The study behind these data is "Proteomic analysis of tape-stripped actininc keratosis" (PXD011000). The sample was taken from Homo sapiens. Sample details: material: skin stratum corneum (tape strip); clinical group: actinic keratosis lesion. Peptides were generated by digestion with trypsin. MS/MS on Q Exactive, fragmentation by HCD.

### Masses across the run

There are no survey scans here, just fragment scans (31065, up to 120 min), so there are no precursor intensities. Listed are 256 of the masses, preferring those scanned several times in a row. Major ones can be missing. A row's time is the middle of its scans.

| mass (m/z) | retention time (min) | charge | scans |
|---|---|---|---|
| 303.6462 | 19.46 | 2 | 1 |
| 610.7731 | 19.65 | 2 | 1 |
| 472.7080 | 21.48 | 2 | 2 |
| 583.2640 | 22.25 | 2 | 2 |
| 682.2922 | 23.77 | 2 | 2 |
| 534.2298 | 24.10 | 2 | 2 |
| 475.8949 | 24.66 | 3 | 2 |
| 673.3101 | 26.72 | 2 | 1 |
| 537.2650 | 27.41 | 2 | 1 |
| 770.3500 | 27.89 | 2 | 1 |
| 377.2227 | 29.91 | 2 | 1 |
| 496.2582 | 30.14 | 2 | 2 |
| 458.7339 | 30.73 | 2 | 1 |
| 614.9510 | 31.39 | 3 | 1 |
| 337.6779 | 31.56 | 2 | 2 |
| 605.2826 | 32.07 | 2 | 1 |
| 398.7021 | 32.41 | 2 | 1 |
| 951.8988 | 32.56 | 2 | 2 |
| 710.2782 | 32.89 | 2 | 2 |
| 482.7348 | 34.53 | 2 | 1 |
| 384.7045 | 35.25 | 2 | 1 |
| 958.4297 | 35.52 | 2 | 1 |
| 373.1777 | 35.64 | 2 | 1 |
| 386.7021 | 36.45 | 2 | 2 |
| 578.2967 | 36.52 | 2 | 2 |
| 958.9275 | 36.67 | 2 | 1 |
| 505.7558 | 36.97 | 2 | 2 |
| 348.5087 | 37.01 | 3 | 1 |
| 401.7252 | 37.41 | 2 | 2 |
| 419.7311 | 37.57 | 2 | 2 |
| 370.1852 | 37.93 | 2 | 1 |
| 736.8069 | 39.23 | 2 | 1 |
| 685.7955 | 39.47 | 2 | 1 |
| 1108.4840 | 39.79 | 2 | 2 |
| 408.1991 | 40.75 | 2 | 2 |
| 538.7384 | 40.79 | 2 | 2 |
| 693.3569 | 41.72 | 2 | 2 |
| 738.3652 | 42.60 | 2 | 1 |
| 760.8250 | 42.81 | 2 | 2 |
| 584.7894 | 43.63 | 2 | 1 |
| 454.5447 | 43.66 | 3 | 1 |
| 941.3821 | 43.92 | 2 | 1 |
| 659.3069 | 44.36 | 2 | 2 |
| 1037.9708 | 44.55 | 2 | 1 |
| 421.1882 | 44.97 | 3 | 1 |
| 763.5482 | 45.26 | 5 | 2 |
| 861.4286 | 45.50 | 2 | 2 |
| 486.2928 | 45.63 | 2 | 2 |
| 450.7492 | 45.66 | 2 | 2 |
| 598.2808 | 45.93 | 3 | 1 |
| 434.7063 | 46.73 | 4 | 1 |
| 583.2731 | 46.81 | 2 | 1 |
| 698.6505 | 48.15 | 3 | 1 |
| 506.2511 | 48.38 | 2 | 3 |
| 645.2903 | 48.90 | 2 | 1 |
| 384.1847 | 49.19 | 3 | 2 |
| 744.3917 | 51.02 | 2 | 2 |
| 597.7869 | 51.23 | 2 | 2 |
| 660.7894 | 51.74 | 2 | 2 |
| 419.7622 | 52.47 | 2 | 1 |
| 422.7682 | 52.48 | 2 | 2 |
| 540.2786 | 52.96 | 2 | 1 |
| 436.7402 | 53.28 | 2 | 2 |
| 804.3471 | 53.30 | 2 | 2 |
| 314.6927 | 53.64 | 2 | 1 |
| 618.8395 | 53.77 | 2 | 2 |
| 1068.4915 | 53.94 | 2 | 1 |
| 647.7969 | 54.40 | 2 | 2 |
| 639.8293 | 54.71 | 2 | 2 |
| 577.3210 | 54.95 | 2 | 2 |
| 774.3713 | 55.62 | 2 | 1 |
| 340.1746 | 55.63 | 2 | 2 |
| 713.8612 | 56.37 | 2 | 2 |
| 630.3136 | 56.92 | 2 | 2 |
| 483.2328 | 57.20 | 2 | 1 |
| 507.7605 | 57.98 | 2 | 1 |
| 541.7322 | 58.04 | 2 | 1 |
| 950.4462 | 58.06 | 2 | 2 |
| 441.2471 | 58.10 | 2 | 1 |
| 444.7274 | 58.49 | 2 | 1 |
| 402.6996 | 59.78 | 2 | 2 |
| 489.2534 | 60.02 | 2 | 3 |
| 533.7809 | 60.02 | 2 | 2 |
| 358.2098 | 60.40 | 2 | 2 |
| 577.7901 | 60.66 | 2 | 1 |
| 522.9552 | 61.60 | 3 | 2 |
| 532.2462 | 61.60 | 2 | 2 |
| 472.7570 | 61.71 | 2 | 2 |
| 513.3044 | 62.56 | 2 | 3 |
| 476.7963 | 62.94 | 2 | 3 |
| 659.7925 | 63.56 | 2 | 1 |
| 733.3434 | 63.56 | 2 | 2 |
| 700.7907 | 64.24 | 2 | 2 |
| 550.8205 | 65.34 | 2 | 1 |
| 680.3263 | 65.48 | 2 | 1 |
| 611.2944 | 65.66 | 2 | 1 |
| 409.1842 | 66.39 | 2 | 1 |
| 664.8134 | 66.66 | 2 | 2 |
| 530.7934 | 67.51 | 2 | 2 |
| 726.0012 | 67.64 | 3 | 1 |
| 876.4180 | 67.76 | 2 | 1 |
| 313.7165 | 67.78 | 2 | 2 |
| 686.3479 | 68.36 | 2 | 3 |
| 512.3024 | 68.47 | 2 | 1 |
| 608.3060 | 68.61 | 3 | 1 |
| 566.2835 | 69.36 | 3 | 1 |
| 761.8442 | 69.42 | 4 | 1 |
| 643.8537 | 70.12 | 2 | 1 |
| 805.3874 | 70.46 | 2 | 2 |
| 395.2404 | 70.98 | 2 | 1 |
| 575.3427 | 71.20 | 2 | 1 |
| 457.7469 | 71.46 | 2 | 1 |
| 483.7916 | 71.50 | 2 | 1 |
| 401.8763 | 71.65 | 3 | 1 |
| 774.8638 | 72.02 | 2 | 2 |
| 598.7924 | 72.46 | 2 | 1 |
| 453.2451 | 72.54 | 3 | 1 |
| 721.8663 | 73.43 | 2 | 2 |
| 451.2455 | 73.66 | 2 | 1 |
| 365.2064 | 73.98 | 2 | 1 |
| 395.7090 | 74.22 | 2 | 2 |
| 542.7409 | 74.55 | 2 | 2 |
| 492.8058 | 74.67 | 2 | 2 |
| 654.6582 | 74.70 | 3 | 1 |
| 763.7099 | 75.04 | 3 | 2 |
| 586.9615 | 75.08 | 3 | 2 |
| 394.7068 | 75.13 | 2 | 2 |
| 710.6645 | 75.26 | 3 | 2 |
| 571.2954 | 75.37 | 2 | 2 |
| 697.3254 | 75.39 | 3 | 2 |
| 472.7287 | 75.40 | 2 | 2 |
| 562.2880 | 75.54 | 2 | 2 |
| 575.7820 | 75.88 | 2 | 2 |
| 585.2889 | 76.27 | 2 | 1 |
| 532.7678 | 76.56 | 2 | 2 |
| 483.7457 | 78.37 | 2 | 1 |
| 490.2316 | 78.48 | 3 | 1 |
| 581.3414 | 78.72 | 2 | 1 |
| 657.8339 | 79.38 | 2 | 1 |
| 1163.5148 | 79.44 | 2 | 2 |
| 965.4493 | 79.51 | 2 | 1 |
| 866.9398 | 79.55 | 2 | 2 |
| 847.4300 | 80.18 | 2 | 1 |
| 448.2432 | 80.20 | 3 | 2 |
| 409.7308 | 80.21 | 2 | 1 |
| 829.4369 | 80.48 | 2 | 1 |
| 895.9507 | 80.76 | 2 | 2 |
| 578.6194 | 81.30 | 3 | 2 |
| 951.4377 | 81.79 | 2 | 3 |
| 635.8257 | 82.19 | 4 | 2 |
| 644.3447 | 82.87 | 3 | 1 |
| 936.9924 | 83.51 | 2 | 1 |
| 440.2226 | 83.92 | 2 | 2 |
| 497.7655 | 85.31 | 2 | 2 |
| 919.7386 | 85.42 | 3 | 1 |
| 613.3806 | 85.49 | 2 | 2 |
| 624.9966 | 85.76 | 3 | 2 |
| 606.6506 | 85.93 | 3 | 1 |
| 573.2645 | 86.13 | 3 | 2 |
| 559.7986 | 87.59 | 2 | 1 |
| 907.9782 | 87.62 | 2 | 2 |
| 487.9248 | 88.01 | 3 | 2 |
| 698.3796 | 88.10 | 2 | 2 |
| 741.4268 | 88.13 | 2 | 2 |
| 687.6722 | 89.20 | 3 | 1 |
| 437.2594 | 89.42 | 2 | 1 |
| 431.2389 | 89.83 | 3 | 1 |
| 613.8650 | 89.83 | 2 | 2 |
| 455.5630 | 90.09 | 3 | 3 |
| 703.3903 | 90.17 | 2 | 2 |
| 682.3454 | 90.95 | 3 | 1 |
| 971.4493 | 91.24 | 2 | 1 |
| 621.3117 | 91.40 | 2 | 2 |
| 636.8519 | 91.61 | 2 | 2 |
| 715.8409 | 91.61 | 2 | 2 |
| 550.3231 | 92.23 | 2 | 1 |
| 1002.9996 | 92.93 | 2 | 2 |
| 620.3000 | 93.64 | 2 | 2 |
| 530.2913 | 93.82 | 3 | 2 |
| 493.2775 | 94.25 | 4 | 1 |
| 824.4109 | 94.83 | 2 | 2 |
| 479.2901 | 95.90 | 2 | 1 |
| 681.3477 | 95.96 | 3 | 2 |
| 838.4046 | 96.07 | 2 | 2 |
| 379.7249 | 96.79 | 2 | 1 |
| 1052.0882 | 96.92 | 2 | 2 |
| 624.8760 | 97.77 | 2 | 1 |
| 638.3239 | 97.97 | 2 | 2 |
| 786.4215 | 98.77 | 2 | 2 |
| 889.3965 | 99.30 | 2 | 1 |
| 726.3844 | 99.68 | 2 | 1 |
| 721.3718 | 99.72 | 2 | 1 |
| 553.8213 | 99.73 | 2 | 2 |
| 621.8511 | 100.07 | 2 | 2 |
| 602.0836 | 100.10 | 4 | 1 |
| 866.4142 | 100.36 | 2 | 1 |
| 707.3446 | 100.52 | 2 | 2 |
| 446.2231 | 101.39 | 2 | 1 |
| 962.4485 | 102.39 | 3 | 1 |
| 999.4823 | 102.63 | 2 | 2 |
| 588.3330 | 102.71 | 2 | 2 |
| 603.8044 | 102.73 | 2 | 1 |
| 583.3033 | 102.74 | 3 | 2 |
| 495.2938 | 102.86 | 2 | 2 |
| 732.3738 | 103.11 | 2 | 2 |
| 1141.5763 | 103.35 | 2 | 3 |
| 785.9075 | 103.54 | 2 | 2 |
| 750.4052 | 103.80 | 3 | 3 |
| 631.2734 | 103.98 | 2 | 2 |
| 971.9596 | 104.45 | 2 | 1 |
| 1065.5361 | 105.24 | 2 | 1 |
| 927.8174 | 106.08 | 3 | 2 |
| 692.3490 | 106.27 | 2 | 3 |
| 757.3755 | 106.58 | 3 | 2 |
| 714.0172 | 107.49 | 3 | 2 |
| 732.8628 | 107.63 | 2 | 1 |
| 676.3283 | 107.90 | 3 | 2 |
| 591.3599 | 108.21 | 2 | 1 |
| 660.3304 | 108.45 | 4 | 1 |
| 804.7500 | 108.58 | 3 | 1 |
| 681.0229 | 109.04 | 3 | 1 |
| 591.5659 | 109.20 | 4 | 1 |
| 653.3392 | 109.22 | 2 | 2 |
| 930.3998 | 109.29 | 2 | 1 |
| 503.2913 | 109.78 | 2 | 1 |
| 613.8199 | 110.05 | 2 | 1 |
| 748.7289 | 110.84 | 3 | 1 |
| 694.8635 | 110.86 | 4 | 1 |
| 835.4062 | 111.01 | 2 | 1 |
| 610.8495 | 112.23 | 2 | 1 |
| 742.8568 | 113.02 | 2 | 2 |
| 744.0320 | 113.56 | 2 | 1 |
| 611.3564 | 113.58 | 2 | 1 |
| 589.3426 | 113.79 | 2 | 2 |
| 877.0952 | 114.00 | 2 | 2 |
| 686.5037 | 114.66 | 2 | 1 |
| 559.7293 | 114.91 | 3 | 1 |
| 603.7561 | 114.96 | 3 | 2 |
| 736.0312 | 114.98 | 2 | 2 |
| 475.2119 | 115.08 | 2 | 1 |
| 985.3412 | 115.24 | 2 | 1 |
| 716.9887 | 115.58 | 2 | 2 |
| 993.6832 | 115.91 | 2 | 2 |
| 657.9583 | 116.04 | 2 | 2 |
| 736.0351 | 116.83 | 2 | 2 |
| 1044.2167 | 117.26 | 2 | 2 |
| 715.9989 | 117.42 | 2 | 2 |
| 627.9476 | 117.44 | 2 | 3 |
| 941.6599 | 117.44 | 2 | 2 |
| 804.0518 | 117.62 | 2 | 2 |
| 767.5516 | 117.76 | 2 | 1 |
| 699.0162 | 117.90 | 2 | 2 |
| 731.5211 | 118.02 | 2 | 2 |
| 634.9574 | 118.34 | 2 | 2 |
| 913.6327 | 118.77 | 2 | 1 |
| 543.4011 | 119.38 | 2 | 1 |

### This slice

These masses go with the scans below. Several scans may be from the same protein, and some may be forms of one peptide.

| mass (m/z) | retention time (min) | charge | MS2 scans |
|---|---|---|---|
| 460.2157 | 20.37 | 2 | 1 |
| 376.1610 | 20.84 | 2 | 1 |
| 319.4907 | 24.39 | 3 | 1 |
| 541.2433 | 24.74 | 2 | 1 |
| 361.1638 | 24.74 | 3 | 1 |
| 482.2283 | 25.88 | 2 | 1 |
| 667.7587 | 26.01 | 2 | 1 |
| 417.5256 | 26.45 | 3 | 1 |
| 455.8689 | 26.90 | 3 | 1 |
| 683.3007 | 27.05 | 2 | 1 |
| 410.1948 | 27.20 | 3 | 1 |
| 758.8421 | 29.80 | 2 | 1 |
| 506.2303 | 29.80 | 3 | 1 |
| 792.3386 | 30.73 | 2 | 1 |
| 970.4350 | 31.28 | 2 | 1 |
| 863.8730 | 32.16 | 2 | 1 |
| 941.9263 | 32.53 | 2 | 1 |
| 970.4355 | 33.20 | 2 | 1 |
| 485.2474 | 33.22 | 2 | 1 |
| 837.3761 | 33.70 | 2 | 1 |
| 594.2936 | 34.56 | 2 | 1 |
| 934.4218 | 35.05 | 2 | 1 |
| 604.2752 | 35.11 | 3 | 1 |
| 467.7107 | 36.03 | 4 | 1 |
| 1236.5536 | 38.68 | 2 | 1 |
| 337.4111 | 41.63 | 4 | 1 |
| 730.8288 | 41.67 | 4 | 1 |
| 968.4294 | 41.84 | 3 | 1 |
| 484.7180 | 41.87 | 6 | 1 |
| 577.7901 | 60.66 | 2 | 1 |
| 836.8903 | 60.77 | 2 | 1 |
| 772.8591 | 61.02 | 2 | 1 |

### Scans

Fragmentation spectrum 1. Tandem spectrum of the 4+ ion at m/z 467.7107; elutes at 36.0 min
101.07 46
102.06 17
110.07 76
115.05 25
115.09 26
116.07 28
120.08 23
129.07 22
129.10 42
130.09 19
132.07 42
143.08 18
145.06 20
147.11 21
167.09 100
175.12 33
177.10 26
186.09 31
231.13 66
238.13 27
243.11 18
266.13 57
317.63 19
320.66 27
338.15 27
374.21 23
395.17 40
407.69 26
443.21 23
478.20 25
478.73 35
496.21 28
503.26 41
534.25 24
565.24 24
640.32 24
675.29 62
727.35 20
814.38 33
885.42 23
Peak labels: a1 (167.09), H immonium (110.07), b2 (266.13), Q immonium (101.07), y4 (503.26), b3 (395.17), y9^2+ (478.73), y7 (814.38), y1 (175.12), GQ internal (186.09), b4 (496.21), a2 (238.13), y5^2+ (320.66), AA-CO internal (115.09), y7^2+ (407.69), GG internal (115.05), b4-H2O (478.20), y5 (640.32), b17^3+ (565.24), y10-NH3^2+ (534.25), y8^2+ (443.21), y3 (374.21), y8 (885.42), y6 (727.35), SG internal (145.06), AA internal (143.08), GGQ internal (243.11), E immonium (102.06)
Top hit: [Carbamidomethyl]-HAETSSGGQAASSHEQAR
Match probability: 30%
Runners-up: H[Carbamidomethyl]AETSSGGQAASSHEQAR (prob. 10%); something unlisted (prob. 60%)
The doubt is over which residue is modified.

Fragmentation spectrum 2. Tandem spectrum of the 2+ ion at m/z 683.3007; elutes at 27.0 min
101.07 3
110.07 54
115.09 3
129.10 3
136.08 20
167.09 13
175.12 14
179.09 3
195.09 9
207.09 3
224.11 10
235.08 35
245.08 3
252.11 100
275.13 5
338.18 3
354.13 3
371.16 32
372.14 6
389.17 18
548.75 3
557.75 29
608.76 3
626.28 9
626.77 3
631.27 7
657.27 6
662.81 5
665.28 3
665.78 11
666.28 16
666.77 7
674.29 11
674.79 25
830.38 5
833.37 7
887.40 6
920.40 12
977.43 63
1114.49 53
Peak labels: b2 (252.11), y9 (977.43), H immonium (110.07), y10 (1114.49), b2-NH3 (235.08), b3-H2O (371.16), y10^2+ (557.75), precursor-NH3^2+ (674.79), b3 (389.17), HG-CO internal (167.09), y8 (920.40), precursor-H2O^2+ (674.29), a2 (224.11), HG internal (195.09), y11^2+ (626.28), y7 (833.37), b3-NH3 (372.14), HH internal (275.13), Q immonium (101.07)
Top hit: NHHGSAQEQSRD
Match probability: 90%

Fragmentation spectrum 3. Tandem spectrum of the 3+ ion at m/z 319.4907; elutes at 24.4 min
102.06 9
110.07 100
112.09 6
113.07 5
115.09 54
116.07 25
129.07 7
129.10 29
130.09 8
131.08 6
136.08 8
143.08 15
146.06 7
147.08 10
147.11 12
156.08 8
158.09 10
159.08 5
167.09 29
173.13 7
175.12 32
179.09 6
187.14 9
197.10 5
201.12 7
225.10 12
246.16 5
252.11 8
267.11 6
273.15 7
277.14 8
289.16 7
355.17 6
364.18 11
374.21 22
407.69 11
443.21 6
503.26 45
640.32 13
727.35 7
Peak labels: H immonium (110.07), a2 (115.09), y4 (503.26), y1 (175.12), y3 (374.21), b2 (143.08), y5 (640.32), SH internal (225.10), y6^2+ (364.18), y7^2+ (407.69), y1-NH3 (158.09), E immonium (102.06), y6 (727.35), HE internal (267.11), AS-CO internal (131.08), R-NH3 immonium (112.09), y6-H2O^2+ (355.17), y8^2+ (443.21), y2 (246.16), SH-CO internal (197.10), AS internal (159.08)
Top hit: AASSHEQAR
Match probability: 99%

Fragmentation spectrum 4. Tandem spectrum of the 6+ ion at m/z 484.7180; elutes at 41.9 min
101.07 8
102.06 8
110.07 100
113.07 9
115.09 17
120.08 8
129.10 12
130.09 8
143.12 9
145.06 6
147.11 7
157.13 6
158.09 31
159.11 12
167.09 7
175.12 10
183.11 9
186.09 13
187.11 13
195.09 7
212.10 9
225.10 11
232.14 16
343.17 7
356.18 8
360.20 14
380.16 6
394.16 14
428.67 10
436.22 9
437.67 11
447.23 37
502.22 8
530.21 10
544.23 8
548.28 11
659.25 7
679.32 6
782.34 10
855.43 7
Peak labels: H immonium (110.07), y4 (447.23), y1-NH3 (158.09), y2 (232.14), y3 (360.20), b7^2+ (394.16), QG internal (186.09), SV internal (187.11), SV-CO internal (159.11), y5 (548.28), SH internal (225.10), b8^2+ (437.67), b5 (530.21), y1 (175.12), b8-H2O^2+ (428.67), Q immonium (101.07), E immonium (102.06), a5 (502.22), GH-CO internal (167.09), b6 (659.25), y3-NH3 (343.17), GH internal (195.09), GS internal (145.06)
Top hit: [Gln->pyro-Glu]-QGSHHEQSVDRSGHSGSHHSHTTSQGR
Match probability: 90%

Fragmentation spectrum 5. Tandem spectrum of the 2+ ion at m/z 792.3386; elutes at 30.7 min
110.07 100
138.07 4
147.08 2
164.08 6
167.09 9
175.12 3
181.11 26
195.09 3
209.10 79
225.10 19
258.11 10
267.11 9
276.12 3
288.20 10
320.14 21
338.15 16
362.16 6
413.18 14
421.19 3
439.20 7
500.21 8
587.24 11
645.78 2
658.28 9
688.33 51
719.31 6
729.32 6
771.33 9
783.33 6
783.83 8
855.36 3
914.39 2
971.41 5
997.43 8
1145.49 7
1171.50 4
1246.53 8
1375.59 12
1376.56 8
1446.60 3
Peak labels: H immonium (110.07), b2 (209.10), a2 (181.11), b3-H2O (320.14), SH internal (225.10), b3 (338.15), y3 (413.18), y14 (1375.59), y5 (587.24), y2-H2O (258.11), y6 (658.28), HE internal (267.11), b11 (997.43), y13 (1246.53), y4 (500.21), precursor-NH3^2+ (783.83), y12 (1145.49), b4 (439.20), y7 (729.32), precursor-H2O^2+ (783.33), b15^2+ (719.31), y10 (971.41), b13 (1171.50), y15 (1446.60), b9 (855.36), y2 (276.12), b4-H2O (421.19), y1 (147.08), y9 (914.39), b14-H2O^2+ (645.78)
Top hit: HAETSSGGQAASSHEQ
Match probability: 99%

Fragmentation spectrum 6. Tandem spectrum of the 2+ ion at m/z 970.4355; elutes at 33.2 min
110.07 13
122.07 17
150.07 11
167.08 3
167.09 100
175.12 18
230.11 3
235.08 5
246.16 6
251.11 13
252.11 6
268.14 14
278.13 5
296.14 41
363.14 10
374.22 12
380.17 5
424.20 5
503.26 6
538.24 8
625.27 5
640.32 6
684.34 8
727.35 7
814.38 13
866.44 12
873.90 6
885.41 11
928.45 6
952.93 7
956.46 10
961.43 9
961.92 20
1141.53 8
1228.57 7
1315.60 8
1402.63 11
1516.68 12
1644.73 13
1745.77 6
Against scan 3, the neutral mass is about 983.41 Da heavier. Recurring here: that scan's y1, y2, y3, y4, y5 and y6.
Peak labels: a1 (167.09), b2 (296.14), precursor-NH3^2+ (961.92), y1 (175.12), a2 (268.14), H immonium (110.07), y7 (814.38), y16 (1644.73), y3 (374.22), y15 (1516.68), y8 (885.41), y14 (1402.63), y9 (956.46), precursor-H2O^2+ (961.43), y13 (1315.60), b4 (538.24), y11 (1141.53), y6 (727.35), y12 (1228.57), y17 (1745.77), y2 (246.16), y4 (503.26), y5 (640.32), b2-H2O (278.13), b5 (625.27), b3 (424.20), TQ internal (230.11)
Top hit: [Carbamidomethyl]-HTQNSSSGQAASSHEQAR
Match probability: 65%
Runners-up: H[Carbamidomethyl]TQNSSSGQAASSHEQAR (prob. 25%)
The doubt is over which residue is modified.

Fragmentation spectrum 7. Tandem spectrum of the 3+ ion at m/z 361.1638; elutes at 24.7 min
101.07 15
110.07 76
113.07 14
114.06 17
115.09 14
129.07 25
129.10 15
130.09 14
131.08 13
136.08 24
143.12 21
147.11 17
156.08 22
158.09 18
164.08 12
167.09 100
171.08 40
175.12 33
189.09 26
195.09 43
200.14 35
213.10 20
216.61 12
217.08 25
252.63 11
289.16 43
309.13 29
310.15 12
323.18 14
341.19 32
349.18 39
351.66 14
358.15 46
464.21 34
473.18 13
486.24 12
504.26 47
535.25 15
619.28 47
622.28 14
Peak labels: H immonium (110.07), b8-H2O^2+ (358.15), y3 (349.18), y4 (464.21), y1 (175.12), b2 (129.07), y1-NH3 (158.09), y5 (535.25), a2 (101.07), y6 (622.28)
Top hit: AGHGHSADSSR
Match probability: 99%

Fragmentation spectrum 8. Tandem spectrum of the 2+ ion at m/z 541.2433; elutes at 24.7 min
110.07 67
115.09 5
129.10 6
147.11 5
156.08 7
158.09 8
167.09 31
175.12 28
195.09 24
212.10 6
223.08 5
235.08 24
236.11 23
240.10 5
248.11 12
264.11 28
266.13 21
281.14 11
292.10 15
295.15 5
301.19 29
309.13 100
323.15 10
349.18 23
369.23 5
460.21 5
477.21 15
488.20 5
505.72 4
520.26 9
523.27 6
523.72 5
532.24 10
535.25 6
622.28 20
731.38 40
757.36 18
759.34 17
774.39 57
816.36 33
Same neutral mass as scan 7, at another charge and at about the same time. Shared peaks include that scan's y1, y3, y5 and y6.
Peak labels: H immonium (110.07), y8 (816.36), y1 (175.12), y3 (349.18), b3 (266.13), y6 (622.28), y7 (759.34), y9^2+ (477.21), b3-H2O (248.11), precursor-H2O^2+ (532.24), b4 (323.15), y1-NH3 (158.09), y5 (535.25), b5 (460.21), a4 (295.15), y10^2+ (505.72)
Top hit: AGHGHSADSSR
Match probability: 99%

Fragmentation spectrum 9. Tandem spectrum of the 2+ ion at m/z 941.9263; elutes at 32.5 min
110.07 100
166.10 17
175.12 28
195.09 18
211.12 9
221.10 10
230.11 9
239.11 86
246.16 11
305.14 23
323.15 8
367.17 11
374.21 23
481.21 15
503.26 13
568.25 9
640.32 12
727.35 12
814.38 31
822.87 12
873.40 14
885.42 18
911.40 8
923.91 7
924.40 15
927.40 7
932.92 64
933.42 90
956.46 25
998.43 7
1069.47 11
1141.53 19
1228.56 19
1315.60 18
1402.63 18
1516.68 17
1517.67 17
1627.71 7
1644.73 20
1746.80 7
Against scan 3, the neutral mass is about 926.39 Da heavier. Recurring here: scan 3's y1, y2, y3, y4, y5 and y6. Moved by the same mass: that scan's b2 to 1069.47 (b11 here).
Peak labels: H immonium (110.07), precursor-NH3^2+ (933.42), b2 (239.11), precursor-H2O^2+ (932.92), y7 (814.38), y1 (175.12), y9 (956.46), y3 (374.21), y16 (1644.73), y12 (1228.56), y11 (1141.53), y8 (885.42), y14 (1402.63), y13 (1315.60), y15 iso1 (1517.67), y15 (1516.68), b4 (481.21), y17^2+ (873.40), y4 (503.26), y5 (640.32), y16^2+ (822.87), y6 (727.35), b3 (367.17), y2 (246.16), b11 (1069.47), b2-H2O (221.10), b5 (568.25), a2 (211.12), TQ internal (230.11), b9 (927.40), b10 (998.43), y16-NH3 (1627.71)
Top hit: HTQNSSSGQAASSHEQAR
Match probability: 99%

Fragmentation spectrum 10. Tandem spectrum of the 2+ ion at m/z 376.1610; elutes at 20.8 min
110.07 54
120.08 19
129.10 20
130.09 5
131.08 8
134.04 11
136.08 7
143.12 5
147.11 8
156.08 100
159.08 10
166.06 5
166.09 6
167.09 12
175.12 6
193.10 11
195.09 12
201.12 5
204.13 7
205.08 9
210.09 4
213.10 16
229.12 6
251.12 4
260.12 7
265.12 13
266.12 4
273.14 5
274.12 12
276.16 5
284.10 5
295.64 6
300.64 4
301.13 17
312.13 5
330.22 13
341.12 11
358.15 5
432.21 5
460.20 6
Relative to scan 8, this peptide measures about 330.16 Da lighter. Recurring here: that scan's b3 and b5. Moved by the same mass, divided by the ion's charge: that scan's y5 to 205.08 (y2 here), y9^2+ to 312.13 (y6^2+ here).
Peak labels: H immonium (110.07), b6-H2O^2+ (265.12), b6^2+ (274.12), y1 (134.04), y2 (205.08), b5 (460.20), a5 (432.21), y6^2+ (312.13), b7-H2O^2+ (300.64), b3 (266.12)
Top hit: AGHGHSAD
Match probability: 98%

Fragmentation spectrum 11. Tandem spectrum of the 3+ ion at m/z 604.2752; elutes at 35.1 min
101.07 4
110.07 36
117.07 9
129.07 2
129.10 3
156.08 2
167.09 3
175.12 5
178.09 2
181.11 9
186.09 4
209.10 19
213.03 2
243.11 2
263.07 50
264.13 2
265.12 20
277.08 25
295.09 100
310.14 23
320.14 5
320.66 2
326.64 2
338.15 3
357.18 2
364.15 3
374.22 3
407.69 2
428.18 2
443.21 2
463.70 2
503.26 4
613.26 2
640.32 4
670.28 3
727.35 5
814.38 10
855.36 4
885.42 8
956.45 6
Relative to scan 5, this peptide measures about 227.14 Da heavier. Shared peaks include that scan's b2, b3 and b9. Moved by the same mass: scan 5's y1 to 374.22 (y3 here), y2 to 503.26 (y4 here), y3 to 640.32 (y5 here), y4 to 727.35 (y6 here), y5 to 814.38 (y7 here).
Peak labels: H immonium (110.07), b2 (209.10), y7 (814.38), a2 (181.11), y8 (885.42), y9 (956.45), y6 (727.35), b3-H2O (320.14), y1 (175.12), y5 (640.32), b9 (855.36), y4 (503.26), Q immonium (101.07), b8^2+ (364.15), y3 (374.22), b7 (670.28), b3 (338.15), b6 (613.26), b10^2+ (463.70), y8^2+ (443.21), GGQ internal (243.11), y5^2+ (320.66), b9^2+ (428.18), y7^2+ (407.69), b7-H2O^2+ (326.64)
Top hit: HAETSSGGQAASSHEQAR
Match probability: 99%

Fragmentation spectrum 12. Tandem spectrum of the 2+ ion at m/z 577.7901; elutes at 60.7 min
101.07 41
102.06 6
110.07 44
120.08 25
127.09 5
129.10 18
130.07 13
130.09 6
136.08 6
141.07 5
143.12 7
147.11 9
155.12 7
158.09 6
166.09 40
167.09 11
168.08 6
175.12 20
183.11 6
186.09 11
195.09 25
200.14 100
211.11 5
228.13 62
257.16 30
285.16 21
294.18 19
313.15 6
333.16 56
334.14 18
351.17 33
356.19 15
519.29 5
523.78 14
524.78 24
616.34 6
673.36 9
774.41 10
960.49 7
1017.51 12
Peak labels: H immonium (110.07), y2-NH3 (257.16), b2 (195.09), y1 (175.12), y10 (1017.51), a2 (167.09), y8 (774.41), y7 (673.36), y9 (960.49), y6 (616.34), y1-NH3 (158.09), y5 (519.29)
Top hit: HGWTGPSTGVR
Match probability: 99%

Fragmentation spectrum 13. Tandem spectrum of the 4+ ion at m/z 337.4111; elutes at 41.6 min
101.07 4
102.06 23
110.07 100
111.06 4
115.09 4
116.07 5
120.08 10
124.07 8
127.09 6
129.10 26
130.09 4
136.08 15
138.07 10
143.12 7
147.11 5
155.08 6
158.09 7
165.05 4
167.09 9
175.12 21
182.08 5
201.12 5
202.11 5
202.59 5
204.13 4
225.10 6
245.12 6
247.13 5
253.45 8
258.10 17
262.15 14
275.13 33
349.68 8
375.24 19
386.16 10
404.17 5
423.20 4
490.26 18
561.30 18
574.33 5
Peak labels: H immonium (110.07), b2 (275.13), E immonium (102.06), y1 (175.12), y3 (375.24), y4 (490.26), y5 (561.30), y2 (262.15), b2^2+ (138.07), b3-H2O (386.16), y6^2+ (349.68), y1-NH3 (158.09), y2-NH3 (245.12), SH internal (225.10), b3^2+ (202.59), a2 (247.13), IS internal (201.12), b3 (404.17)
Top hit: HHEASSHADISR
Match probability: 99%

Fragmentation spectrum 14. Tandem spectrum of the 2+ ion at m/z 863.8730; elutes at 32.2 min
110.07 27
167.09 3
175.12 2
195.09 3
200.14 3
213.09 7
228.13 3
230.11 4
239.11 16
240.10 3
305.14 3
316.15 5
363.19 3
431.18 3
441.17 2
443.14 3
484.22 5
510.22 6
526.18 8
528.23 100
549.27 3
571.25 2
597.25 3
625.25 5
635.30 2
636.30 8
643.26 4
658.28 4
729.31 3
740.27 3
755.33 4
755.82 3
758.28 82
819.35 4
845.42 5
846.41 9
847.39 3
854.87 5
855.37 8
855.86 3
Compared with scan 9, this peptide measures about 156.11 Da lighter. Recurring here: scan 9's b2. Moved by the same mass: scan 9's y5 to 484.22 (y4 here), y6 to 571.25 (y5 here), y7 to 658.28 (y6 here), y8 to 729.31 (y7 here).
Peak labels: y11-NH3^2+ (528.23), H immonium (110.07), b2 (239.11), precursor-NH3^2+ (855.37), y4 (484.22), precursor-H2O^2+ (854.87), y6 (658.28), b15^2+ (755.33), b16^2+ (819.35), TQ internal (230.11), y7 (729.31), y5 (571.25)
Top hit: HTQNSSSGQAASSHEQA
Match probability: 90%

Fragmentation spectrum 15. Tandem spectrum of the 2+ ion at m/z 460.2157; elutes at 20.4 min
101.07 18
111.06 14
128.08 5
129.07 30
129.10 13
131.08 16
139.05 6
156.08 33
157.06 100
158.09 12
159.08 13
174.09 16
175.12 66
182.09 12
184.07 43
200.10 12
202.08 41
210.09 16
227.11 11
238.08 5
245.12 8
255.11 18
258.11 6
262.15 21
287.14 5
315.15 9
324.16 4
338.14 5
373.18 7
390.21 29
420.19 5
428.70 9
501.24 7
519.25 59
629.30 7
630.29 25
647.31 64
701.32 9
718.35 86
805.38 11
Peak labels: y6 (718.35), y1 (175.12), y5 (647.31), y4 (519.25), b2-H2O (184.07), b2 (202.08), y3 (390.21), y5-NH3 (630.29), y2 (262.15), b3-H2O (255.11), Q immonium (101.07), a2 (174.09), SA-CO internal (131.08), SA internal (159.08), AQ internal (200.10), y1-NH3 (158.09), y7 (805.38), y6-NH3 (701.32), y5-H2O^2+ (315.15), a3 (245.12), y3-NH3 (373.18), y5-H2O (629.30), y4-H2O (501.24), QE internal (258.11), SAQ internal (287.14), y5^2+ (324.16)
Top hit: [Carbamidomethyl]-GSAQEQSR
Match probability: 90%

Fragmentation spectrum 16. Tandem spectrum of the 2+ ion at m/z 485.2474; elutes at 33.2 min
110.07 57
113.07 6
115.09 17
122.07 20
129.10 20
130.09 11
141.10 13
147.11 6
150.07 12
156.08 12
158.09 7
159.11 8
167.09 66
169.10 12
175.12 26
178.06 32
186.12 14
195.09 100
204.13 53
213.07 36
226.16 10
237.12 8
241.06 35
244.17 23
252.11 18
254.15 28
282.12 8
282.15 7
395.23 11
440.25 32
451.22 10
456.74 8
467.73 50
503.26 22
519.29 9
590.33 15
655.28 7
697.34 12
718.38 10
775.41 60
Peak labels: b2 (195.09), a2 (167.09), y8 (775.41), H immonium (110.07), y1 (175.12), b3 (252.11), y6 (590.33), y7 (718.38), y5 (519.29), y9^2+ (456.74), y1-NH3 (158.09)
Top hit: GHGQASSAVR
Match probability: 99%

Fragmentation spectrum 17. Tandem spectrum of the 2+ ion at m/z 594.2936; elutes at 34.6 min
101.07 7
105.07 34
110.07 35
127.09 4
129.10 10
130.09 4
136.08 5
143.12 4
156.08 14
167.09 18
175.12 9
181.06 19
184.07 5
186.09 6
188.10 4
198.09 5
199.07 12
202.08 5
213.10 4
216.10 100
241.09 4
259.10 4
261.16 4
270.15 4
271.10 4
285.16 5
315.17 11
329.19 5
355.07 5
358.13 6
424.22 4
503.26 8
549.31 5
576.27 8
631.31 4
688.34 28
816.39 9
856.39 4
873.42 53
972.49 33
Peak labels: b2 (216.10), y9 (873.42), y10 (972.49), y7 (688.34), b2-NH3 (199.07), b3 (315.17), y1 (175.12), y8 (816.39), y5 (503.26), Q immonium (101.07), GQ internal (186.09), b2-H2O (198.09), QVG internal (285.16), y3 (329.19), y9-NH3 (856.39), a2 (188.10), y6 (631.31)
Top hit: SQVGQGQSSGPR
Match probability: 99%

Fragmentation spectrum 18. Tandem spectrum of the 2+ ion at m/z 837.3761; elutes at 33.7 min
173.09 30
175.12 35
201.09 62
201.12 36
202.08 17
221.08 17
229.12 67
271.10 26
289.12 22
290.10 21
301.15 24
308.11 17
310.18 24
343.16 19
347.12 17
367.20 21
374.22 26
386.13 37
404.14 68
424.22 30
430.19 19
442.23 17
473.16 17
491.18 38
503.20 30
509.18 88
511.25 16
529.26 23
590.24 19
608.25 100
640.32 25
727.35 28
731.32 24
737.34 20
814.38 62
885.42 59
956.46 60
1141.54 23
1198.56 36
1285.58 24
Against scan 11, this peptide measures about 137.07 Da lighter. Shared peaks include scan 11's y1, y3, y5, y6, y7, y8 and y9.
Peak labels: y7 (814.38), b2 (201.09), y9 (956.46), y8 (885.42), y12 (1198.56), y1 (175.12), a2 (173.09), y6 (727.35), y3 (374.22), y5 (640.32), y13 (1285.58), y11 (1141.54), SSGG internal (289.12), y15^2+ (737.34), b7 (590.24), SGG internal (202.08)
Top hit: AETSSGGQAASSHEQAR
Match probability: 99%

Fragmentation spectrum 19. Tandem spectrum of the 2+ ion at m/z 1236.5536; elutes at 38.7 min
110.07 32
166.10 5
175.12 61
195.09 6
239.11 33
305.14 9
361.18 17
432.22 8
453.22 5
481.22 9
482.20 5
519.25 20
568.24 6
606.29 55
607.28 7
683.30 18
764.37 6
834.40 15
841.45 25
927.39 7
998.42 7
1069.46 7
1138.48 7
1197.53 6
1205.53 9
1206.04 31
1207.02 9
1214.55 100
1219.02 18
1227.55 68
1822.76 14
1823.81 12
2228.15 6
Peak labels: precursor-NH3^2+ (1227.55), y1 (175.12), y6 (606.29), b2 (239.11), H immonium (110.07), y5 (519.25), y3 (361.18), b4 (481.22), y4 (432.22), b11 (1069.46), b10 (998.42), b12-H2O (1138.48), b9 (927.39), b5 (568.24)
Top hit: HTQNSSSGQAASSHEQ[Deamidated]ARSSAGER as its M+1 isotope
Match probability: 80%
Runners-up: HTQNSSSGQAASSHEQARSSAGER as its M+2 isotope (prob. 5%)
A deamidated peptide is hard to tell from a heavier isotope of the unmodified one.

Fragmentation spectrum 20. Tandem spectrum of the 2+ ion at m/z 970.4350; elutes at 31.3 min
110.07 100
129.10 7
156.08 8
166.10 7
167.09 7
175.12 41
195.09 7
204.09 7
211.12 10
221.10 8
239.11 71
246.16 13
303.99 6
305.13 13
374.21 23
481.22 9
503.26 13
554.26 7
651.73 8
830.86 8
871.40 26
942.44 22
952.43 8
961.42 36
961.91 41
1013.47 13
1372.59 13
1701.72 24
Against scan 9, this peptide measures about 57.02 Da heavier. The peaks in common include scan 9's b2, b4, y1, y2, y3 and y4. Shifted by that mass: scan 9's y7 to 871.40, y8 to 942.44, y9 to 1013.47.
Peak labels: H immonium (110.07), b2 (239.11), precursor-NH3^2+ (961.91), y1 (175.12), precursor-H2O^2+ (961.42), y7 (871.40), y3 (374.21), y8 (942.44), y4 (503.26), y9 (1013.47), y2 (246.16), a2 (211.12), b4 (481.22), b2-H2O (221.10)
Top hit: HTQNSSSGQAASSH[Carbamidomethyl]EQAR
Match probability: 70%
Runners-up: something unlisted (prob. 30%)

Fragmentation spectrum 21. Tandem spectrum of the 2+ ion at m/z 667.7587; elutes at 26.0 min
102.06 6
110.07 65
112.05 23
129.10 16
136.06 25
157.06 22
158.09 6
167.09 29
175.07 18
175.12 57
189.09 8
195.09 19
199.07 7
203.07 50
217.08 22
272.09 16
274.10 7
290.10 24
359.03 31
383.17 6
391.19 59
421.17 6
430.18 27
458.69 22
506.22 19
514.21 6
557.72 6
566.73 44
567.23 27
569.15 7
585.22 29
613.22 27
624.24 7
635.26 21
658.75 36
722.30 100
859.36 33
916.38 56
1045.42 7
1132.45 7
Peak labels: y6 (722.30), H immonium (110.07), y3 (391.19), y1 (175.12), y8 (916.38), b2 (203.07), y10^2+ (566.73), precursor-H2O^2+ (658.75), y7 (859.36), GH-CO internal (167.09), a6 (585.22), b6 (613.22), y7^2+ (430.18), b3 (290.10), SE internal (217.08), y8^2+ (458.69), y5 (635.26), y4 (506.22), GH internal (195.09), a2 (175.07), b3-H2O (272.09), SE-CO internal (189.09), y10 (1132.45), SE-H2O internal (199.07), SEG internal (274.10), y11^2+ (624.24), y9 (1045.42), y10-H2O^2+ (557.72), y7-H2O^2+ (421.17), y1-NH3 (158.09), y9-H2O^2+ (514.21), E immonium (102.06)
Top hit: SDSEGHSEDSER
Match probability: 99%

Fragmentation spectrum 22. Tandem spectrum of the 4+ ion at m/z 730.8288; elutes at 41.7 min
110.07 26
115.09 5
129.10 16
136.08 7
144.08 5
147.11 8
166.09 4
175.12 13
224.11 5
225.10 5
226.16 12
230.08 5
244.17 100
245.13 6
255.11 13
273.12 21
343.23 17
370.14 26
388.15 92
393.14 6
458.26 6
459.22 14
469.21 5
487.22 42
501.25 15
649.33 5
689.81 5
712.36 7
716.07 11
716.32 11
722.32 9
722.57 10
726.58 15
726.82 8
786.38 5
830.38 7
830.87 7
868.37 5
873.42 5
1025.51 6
Peak labels: b9-NH3^2+ (487.22), H immonium (110.07), b3 (273.12), precursor-NH3^4+ (726.58), y1 (175.12), b3-H2O (255.11), precursor-NH3^4+ iso1 (726.82), y16^2+ iso1 (830.87), y16^2+ (830.38), a3 (245.13), y6 (649.33), y8 (873.42), y4^2+ (224.11), b13^3+ (469.21), y7 (786.38), y13^2+ (689.81)
Top hit: QGSHHEQSVDRSGHSGSHHSHTTSQGR
Match probability: 90%

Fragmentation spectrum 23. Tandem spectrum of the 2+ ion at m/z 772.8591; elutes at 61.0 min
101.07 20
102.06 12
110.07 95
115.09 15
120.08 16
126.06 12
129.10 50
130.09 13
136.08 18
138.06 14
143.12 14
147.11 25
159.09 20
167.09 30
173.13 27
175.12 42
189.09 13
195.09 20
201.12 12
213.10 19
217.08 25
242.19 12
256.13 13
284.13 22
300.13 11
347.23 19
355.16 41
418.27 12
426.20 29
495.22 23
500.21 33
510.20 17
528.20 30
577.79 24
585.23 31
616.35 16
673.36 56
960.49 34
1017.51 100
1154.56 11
Compared with scan 12, this peptide measures about 390.14 Da heavier. Recurring here: that scan's y1, y6, y7, y9 and y10. Shifted by that mass: that scan's b2 to 585.23 (b6 here).
Peak labels: y10 (1017.51), H immonium (110.07), y7 (673.36), y1 (175.12), y9 (960.49), a5 (500.21), b6 (585.23), b5 (528.20), HG-CO internal (167.09), b2 (217.08), y11^2+ (577.79), W immonium (159.09), HG internal (195.09), b5-H2O (510.20), y6 (616.35), a2 (189.09), TGP internal (256.13), E immonium (102.06), y11 (1154.56)
Top hit: SESSHGWTGPSTGVR
Match probability: 99%

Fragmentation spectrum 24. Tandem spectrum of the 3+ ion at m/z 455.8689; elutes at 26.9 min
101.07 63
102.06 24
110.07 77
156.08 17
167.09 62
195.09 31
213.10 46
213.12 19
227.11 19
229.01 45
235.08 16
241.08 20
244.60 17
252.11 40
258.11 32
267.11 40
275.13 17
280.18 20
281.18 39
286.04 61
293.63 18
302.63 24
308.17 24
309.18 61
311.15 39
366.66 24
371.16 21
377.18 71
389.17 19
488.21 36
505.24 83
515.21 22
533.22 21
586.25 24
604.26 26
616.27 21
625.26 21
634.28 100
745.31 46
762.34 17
Peak labels: y5 (634.28), y4 (505.24), H immonium (110.07), y3 (377.18), Q immonium (101.07), y6-NH3 (745.31), b2 (252.11), b5^2+ (267.11), y4-NH3 (488.21), b5-H2O^2+ (258.11), b3^2+ (195.09), b6 (604.26), b6-H2O (586.25), b6^2+ (302.63), b7^2+ (366.66), E immonium (102.06), b5-H2O (515.21), y5-H2O (616.27), b5 (533.22), b3-H2O (371.16), b3 (389.17), b6-H2O^2+ (293.63), y6 (762.34), HH internal (275.13), b2-NH3 (235.08)
Top hit: NHHGSAQEQSRD
Match probability: 99%

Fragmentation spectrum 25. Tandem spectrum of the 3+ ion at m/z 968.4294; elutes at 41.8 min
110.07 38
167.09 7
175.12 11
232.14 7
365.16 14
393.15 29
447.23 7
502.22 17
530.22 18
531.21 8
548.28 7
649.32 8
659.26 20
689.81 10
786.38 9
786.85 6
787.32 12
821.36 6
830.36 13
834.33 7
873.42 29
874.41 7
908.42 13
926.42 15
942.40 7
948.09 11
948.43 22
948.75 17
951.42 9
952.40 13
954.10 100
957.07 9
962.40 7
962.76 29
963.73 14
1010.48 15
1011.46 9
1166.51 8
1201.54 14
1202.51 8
Same neutral mass as scan 4, in a different charge state and at about the same time. Shared peaks include scan 4's b5, b6, y1, y2, y4 and y5.
Peak labels: H immonium (110.07), b4 (393.15), y8 (873.42), precursor-NH3^3+ (962.76), b6 (659.26), b5 (530.22), a5 (502.22), y9 (1010.48), a4 (365.16), y17^2+ (908.42), y16^2+ (830.36), b7 (787.32), y1 (175.12), y13^2+ (689.81), y7 (786.38), y6 (649.32), y4 (447.23), y2 (232.14), y5 (548.28), precursor-H2O^3+ (962.40), y15^2+ (786.85), y16-H2O^2+ (821.36)
Top hit: [Gln->pyro-Glu]-QGSHHEQSVDRSGHSGSHHSHTTSQGR
Match probability: 99%

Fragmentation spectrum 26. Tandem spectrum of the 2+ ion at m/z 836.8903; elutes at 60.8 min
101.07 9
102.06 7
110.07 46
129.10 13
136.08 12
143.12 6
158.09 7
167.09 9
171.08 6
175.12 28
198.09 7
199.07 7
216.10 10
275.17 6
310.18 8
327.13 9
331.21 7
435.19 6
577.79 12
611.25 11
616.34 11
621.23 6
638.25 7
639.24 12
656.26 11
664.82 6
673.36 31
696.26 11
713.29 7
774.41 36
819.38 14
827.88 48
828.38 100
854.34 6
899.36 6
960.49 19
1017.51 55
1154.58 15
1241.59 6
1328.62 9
Compared with scan 23, this peptide measures about 128.06 Da heavier. The peaks in common include that scan's y1, y6, y7, y9, y10, y11 and y11^2+. Shifted by that mass: that scan's b5 to 656.26 (b6 here), b6 to 713.29 (b7 here).
Peak labels: precursor-NH3^2+ (828.38), y10 (1017.51), precursor-H2O^2+ (827.88), H immonium (110.07), y8 (774.41), y7 (673.36), y1 (175.12), y9 (960.49), y11 (1154.58), b6-NH3 (639.24), y11^2+ (577.79), y6 (616.34), b6 (656.26), b7-NH3 (696.26), b2 (216.10), b3-H2O (327.13), y13 (1328.62), a1 (101.07), b6-H2O (638.25), E immonium (102.06), y3 (331.21), b2-H2O (198.09), b2-NH3 (199.07), y1-NH3 (158.09), b7 (713.29), y13^2+ (664.82), b8 (899.36), y12 (1241.59)
Top hit: QSESSHGWTGPSTGVR
Match probability: 99%

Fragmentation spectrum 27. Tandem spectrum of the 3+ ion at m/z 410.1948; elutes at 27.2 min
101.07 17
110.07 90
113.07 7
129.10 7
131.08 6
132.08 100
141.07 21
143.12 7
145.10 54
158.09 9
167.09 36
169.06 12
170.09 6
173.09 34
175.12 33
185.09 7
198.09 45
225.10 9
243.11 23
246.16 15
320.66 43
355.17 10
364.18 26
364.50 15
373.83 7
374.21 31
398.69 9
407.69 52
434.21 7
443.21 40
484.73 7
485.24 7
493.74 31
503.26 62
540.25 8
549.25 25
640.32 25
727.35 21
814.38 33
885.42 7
Relative to scan 3, the neutral mass is about 272.11 Da heavier. Shared peaks include that scan's y2, y3, y4, y5, y6, y6^2+, y7^2+ and y8^2+.
Peak labels: H immonium (110.07), y4 (503.26), y7^2+ (407.69), y5^2+ (320.66), y8^2+ (443.21), y1 (175.12), y7 (814.38), y3 (374.21), y6^2+ (364.18), y5 (640.32), y6 (727.35), Q immonium (101.07), y2 (246.16), y6-H2O^2+ (355.17), y1-NH3 (158.09), y7-H2O^2+ (398.69), y8-H2O^2+ (434.21), y8 (885.42)
Top hit: SGQAASSHEQAR
Match probability: 99%

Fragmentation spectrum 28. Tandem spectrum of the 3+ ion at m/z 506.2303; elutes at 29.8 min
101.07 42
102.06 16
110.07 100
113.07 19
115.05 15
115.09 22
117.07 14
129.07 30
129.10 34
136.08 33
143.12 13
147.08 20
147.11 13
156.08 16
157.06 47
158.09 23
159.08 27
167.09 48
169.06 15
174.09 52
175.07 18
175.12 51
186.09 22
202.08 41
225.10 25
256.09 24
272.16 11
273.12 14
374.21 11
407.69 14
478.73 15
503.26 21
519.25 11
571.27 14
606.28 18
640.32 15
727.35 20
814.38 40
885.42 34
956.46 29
Compared with scan 27, this peptide measures about 288.11 Da heavier. Recurring here: that scan's y1, y3, y4, y5, y6, y7, y7^2+ and y8.
Peak labels: H immonium (110.07), a2 (174.09), y1 (175.12), SS-H2O internal (157.06), Q immonium (101.07), b2 (202.08), y7 (814.38), y8 (885.42), y9 (956.46), AS internal (159.08), SH internal (225.10), y1-NH3 (158.09), GQ internal (186.09), y4 (503.26), SS-CO internal (147.08), y6 (727.35), SS internal (175.07), E immonium (102.06), y9^2+ (478.73), y5 (640.32), SGQ internal (273.12), y11^2+ (571.27), y7^2+ (407.69), y3 (374.21)
Top hit: NSSSGQAASSHEQAR
Match probability: 99%

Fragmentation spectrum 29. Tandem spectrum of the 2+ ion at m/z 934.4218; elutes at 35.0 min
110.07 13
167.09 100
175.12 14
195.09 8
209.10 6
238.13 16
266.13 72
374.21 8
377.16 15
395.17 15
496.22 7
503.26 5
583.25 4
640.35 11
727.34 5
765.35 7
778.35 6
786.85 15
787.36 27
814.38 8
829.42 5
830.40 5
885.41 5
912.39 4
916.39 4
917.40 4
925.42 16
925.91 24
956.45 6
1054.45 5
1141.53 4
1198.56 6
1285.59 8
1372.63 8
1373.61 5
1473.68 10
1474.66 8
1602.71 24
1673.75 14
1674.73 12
Peak labels: a1 (167.09), b2 (266.13), precursor-NH3^2+ (925.91), y16 (1602.71), a2 (238.13), precursor-H2O^2+ (925.42), b3-H2O (377.16), b3 (395.17), y1 (175.12), y17 (1673.75), H immonium (110.07), y15 (1473.68), y7 (814.38), y14 (1372.63), y3 (374.21), y13 (1285.59), b4 (496.22), y9 (956.45), y12 (1198.56), y4 (503.26), y6 (727.34), y8 (885.41), b11 (1054.45), y11 (1141.53), b9 (912.39), b5 (583.25)
Top hit: H[Carbamidomethyl]AETSSGGQAASSHEQAR
Match probability: 50%
Runners-up: [Carbamidomethyl]-HAETSSGGQAASSHEQAR (prob. 40%)
The doubt is over which residue is modified.

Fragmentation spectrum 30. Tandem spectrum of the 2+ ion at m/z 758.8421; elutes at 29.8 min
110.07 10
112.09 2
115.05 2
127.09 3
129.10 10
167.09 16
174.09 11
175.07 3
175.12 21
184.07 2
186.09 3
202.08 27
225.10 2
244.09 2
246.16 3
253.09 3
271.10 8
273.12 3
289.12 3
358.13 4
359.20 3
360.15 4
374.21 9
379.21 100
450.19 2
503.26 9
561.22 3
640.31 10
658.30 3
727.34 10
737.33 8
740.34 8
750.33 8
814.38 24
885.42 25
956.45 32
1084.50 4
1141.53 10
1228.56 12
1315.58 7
The same neutral mass as scan 28, in a different charge state and at about the same time. Recurring here: that scan's y1, y3, y4, y5, y6, y7, y8 and y9.
Peak labels: y9 (956.45), b2 (202.08), y8 (885.42), y7 (814.38), y1 (175.12), y12 (1228.56), a2 (174.09), H immonium (110.07), y11 (1141.53), y6 (727.34), y5 (640.31), y4 (503.26), y3 (374.21), b3-H2O (271.10), precursor-NH3^2+ (750.33), y13 (1315.58), y10 (1084.50), b4-H2O (358.13), SSGQ internal (360.15), y13^2+ (658.30), GQ internal (186.09), b6 (561.22), y2 (246.16), SS internal (175.07), SGQ internal (273.12), b3 (289.12), b2-H2O (184.07), SH internal (225.10), R-NH3 immonium (112.09)
Top hit: NSSSGQAASSHEQAR
Match probability: 99%

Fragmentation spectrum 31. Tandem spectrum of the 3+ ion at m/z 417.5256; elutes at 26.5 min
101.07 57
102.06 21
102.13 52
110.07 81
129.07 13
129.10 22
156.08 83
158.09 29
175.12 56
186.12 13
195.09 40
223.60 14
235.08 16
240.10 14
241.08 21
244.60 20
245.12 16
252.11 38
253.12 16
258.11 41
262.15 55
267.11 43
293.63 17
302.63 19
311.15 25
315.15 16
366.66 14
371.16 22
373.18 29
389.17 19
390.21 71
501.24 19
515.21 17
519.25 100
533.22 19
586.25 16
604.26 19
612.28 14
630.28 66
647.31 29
Against scan 24, this peptide measures about 115.03 Da lighter. The peaks in common include that scan's b2, b3, b3^2+, b5, b5^2+, b6, b6^2+ and b7^2+. Moved by the same mass: that scan's y3 to 262.15 (y2 here), y4 to 390.21 (y3 here), y5 to 519.25 (y4 here), y6 to 647.31 (y5 here).
Peak labels: y4 (519.25), H immonium (110.07), y3 (390.21), y5-NH3 (630.28), Q immonium (101.07), y1 (175.12), y2 (262.15), b5^2+ (267.11), b5-H2O^2+ (258.11), b3^2+ (195.09), b2 (252.11), y3-NH3 (373.18), y1-NH3 (158.09), y5 (647.31), b3-H2O (371.16), E immonium (102.06), b6^2+ (302.63), b3 (389.17), b5 (533.22), y4-H2O (501.24), b6 (604.26), b5-H2O (515.21), b6-H2O^2+ (293.63), y2-NH3 (245.12), y5-H2O^2+ (315.15), b2-NH3 (235.08), b6-H2O (586.25), b7^2+ (366.66), b4^2+ (223.60)
Top hit: NHHGSAQEQSR
Match probability: 99%

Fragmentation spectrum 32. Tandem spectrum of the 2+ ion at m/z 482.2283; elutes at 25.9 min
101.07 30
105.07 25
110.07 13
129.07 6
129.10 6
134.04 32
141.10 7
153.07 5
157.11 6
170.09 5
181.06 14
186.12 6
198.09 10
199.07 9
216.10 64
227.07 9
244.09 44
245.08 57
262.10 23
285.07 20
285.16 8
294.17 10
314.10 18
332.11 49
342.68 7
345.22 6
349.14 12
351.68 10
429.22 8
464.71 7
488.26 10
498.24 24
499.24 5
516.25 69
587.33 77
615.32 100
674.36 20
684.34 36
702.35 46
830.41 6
Peak labels: b6 (615.32), a6 (587.33), b5 (516.25), SQ internal (216.10), y2-NH3 (245.08), y3-NH3 (332.11), b7 (702.35), y2-H2O (244.09), b7-H2O (684.34), y1 (134.04), Q immonium (101.07), b5-H2O (498.24), y2 (262.10), a7 (674.36), y3 (349.14), SQ-H2O internal (198.09), b7^2+ (351.68), a5 (488.26), b2 (285.16), b4 (429.22), b7-H2O^2+ (342.68), b8 (830.41)
Top hit: RQGSSVSQD
Match probability: 99%

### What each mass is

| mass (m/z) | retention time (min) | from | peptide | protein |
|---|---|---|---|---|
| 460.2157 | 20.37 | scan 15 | [Carbamidomethyl]-GSAQEQSR | FLG |
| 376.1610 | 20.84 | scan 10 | AGHGHSAD | FLG |
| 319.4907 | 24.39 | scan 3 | AASSHEQAR | FLG |
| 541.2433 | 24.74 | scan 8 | AGHGHSADSSR | FLG |
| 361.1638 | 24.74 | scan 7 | AGHGHSADSSR | FLG |
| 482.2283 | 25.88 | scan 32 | RQGSSVSQD | FLG |
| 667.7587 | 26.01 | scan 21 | SDSEGHSEDSER | FLG |
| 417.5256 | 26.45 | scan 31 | NHHGSAQEQSR | FLG |
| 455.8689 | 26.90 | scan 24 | NHHGSAQEQSRD | FLG |
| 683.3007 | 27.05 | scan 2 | NHHGSAQEQSRD | FLG |
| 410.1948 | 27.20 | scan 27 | SGQAASSHEQAR | FLG |
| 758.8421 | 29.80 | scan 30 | NSSSGQAASSHEQAR | FLG |
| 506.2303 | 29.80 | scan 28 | NSSSGQAASSHEQAR | FLG |
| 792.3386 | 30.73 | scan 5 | HAETSSGGQAASSHEQ | FLG |
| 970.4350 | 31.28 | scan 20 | HTQNSSSGQAASSH[Carbamidomethyl]EQAR (uncertain) | FLG, if the peptide is right |
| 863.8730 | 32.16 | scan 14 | HTQNSSSGQAASSHEQA | FLG |
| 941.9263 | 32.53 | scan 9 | HTQNSSSGQAASSHEQAR | FLG |
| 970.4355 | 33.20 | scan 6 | [Carbamidomethyl]-HTQNSSSGQAASSHEQAR (site uncertain) | FLG |
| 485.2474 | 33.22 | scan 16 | GHGQASSAVR | FLG |
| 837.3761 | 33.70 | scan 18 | AETSSGGQAASSHEQAR | FLG |
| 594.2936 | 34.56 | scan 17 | SQVGQGQSSGPR | FLG |
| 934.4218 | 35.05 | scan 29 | H[Carbamidomethyl]AETSSGGQAASSHEQAR (site uncertain) | FLG |
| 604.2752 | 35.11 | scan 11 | HAETSSGGQAASSHEQAR | FLG |
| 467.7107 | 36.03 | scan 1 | [Carbamidomethyl]-HAETSSGGQAASSHEQAR (only a guess) | FLG, if the peptide is right |
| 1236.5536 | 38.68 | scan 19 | HTQNSSSGQAASSHEQ[Deamidated]ARSSAGER as its M+1 isotope (uncertain) | FLG |
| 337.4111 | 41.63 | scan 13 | HHEASSHADISR | FLG |
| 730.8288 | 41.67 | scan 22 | QGSHHEQSVDRSGHSGSHHSHTTSQGR | FLG |
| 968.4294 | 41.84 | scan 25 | [Gln->pyro-Glu]-QGSHHEQSVDRSGHSGSHHSHTTSQGR | FLG |
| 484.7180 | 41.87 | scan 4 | [Gln->pyro-Glu]-QGSHHEQSVDRSGHSGSHHSHTTSQGR | FLG |
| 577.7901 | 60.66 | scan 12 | HGWTGPSTGVR | FLG |
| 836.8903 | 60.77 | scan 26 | QSESSHGWTGPSTGVR | FLG |
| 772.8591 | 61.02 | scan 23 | SESSHGWTGPSTGVR | FLG |

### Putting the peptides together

- Scans 2, 3, 4, 5, 6, 7, 8, 9, 10, 11, 12, 13, 14, 15, 16, 17, 18, 19, 21, 22, 23, 24, 25, 26, 27, 28, 29, 30, 31 and 32: 23 peptides of Filaggrin (FLG, P20930). These scans cover residues 601-612, 644-655, 668-678, 684-707, 726-735, 802-817, 853-879, 913-924, 941-961 and 1009-1026 of its 4061 residues. Scans 1 and 20 may belong here too.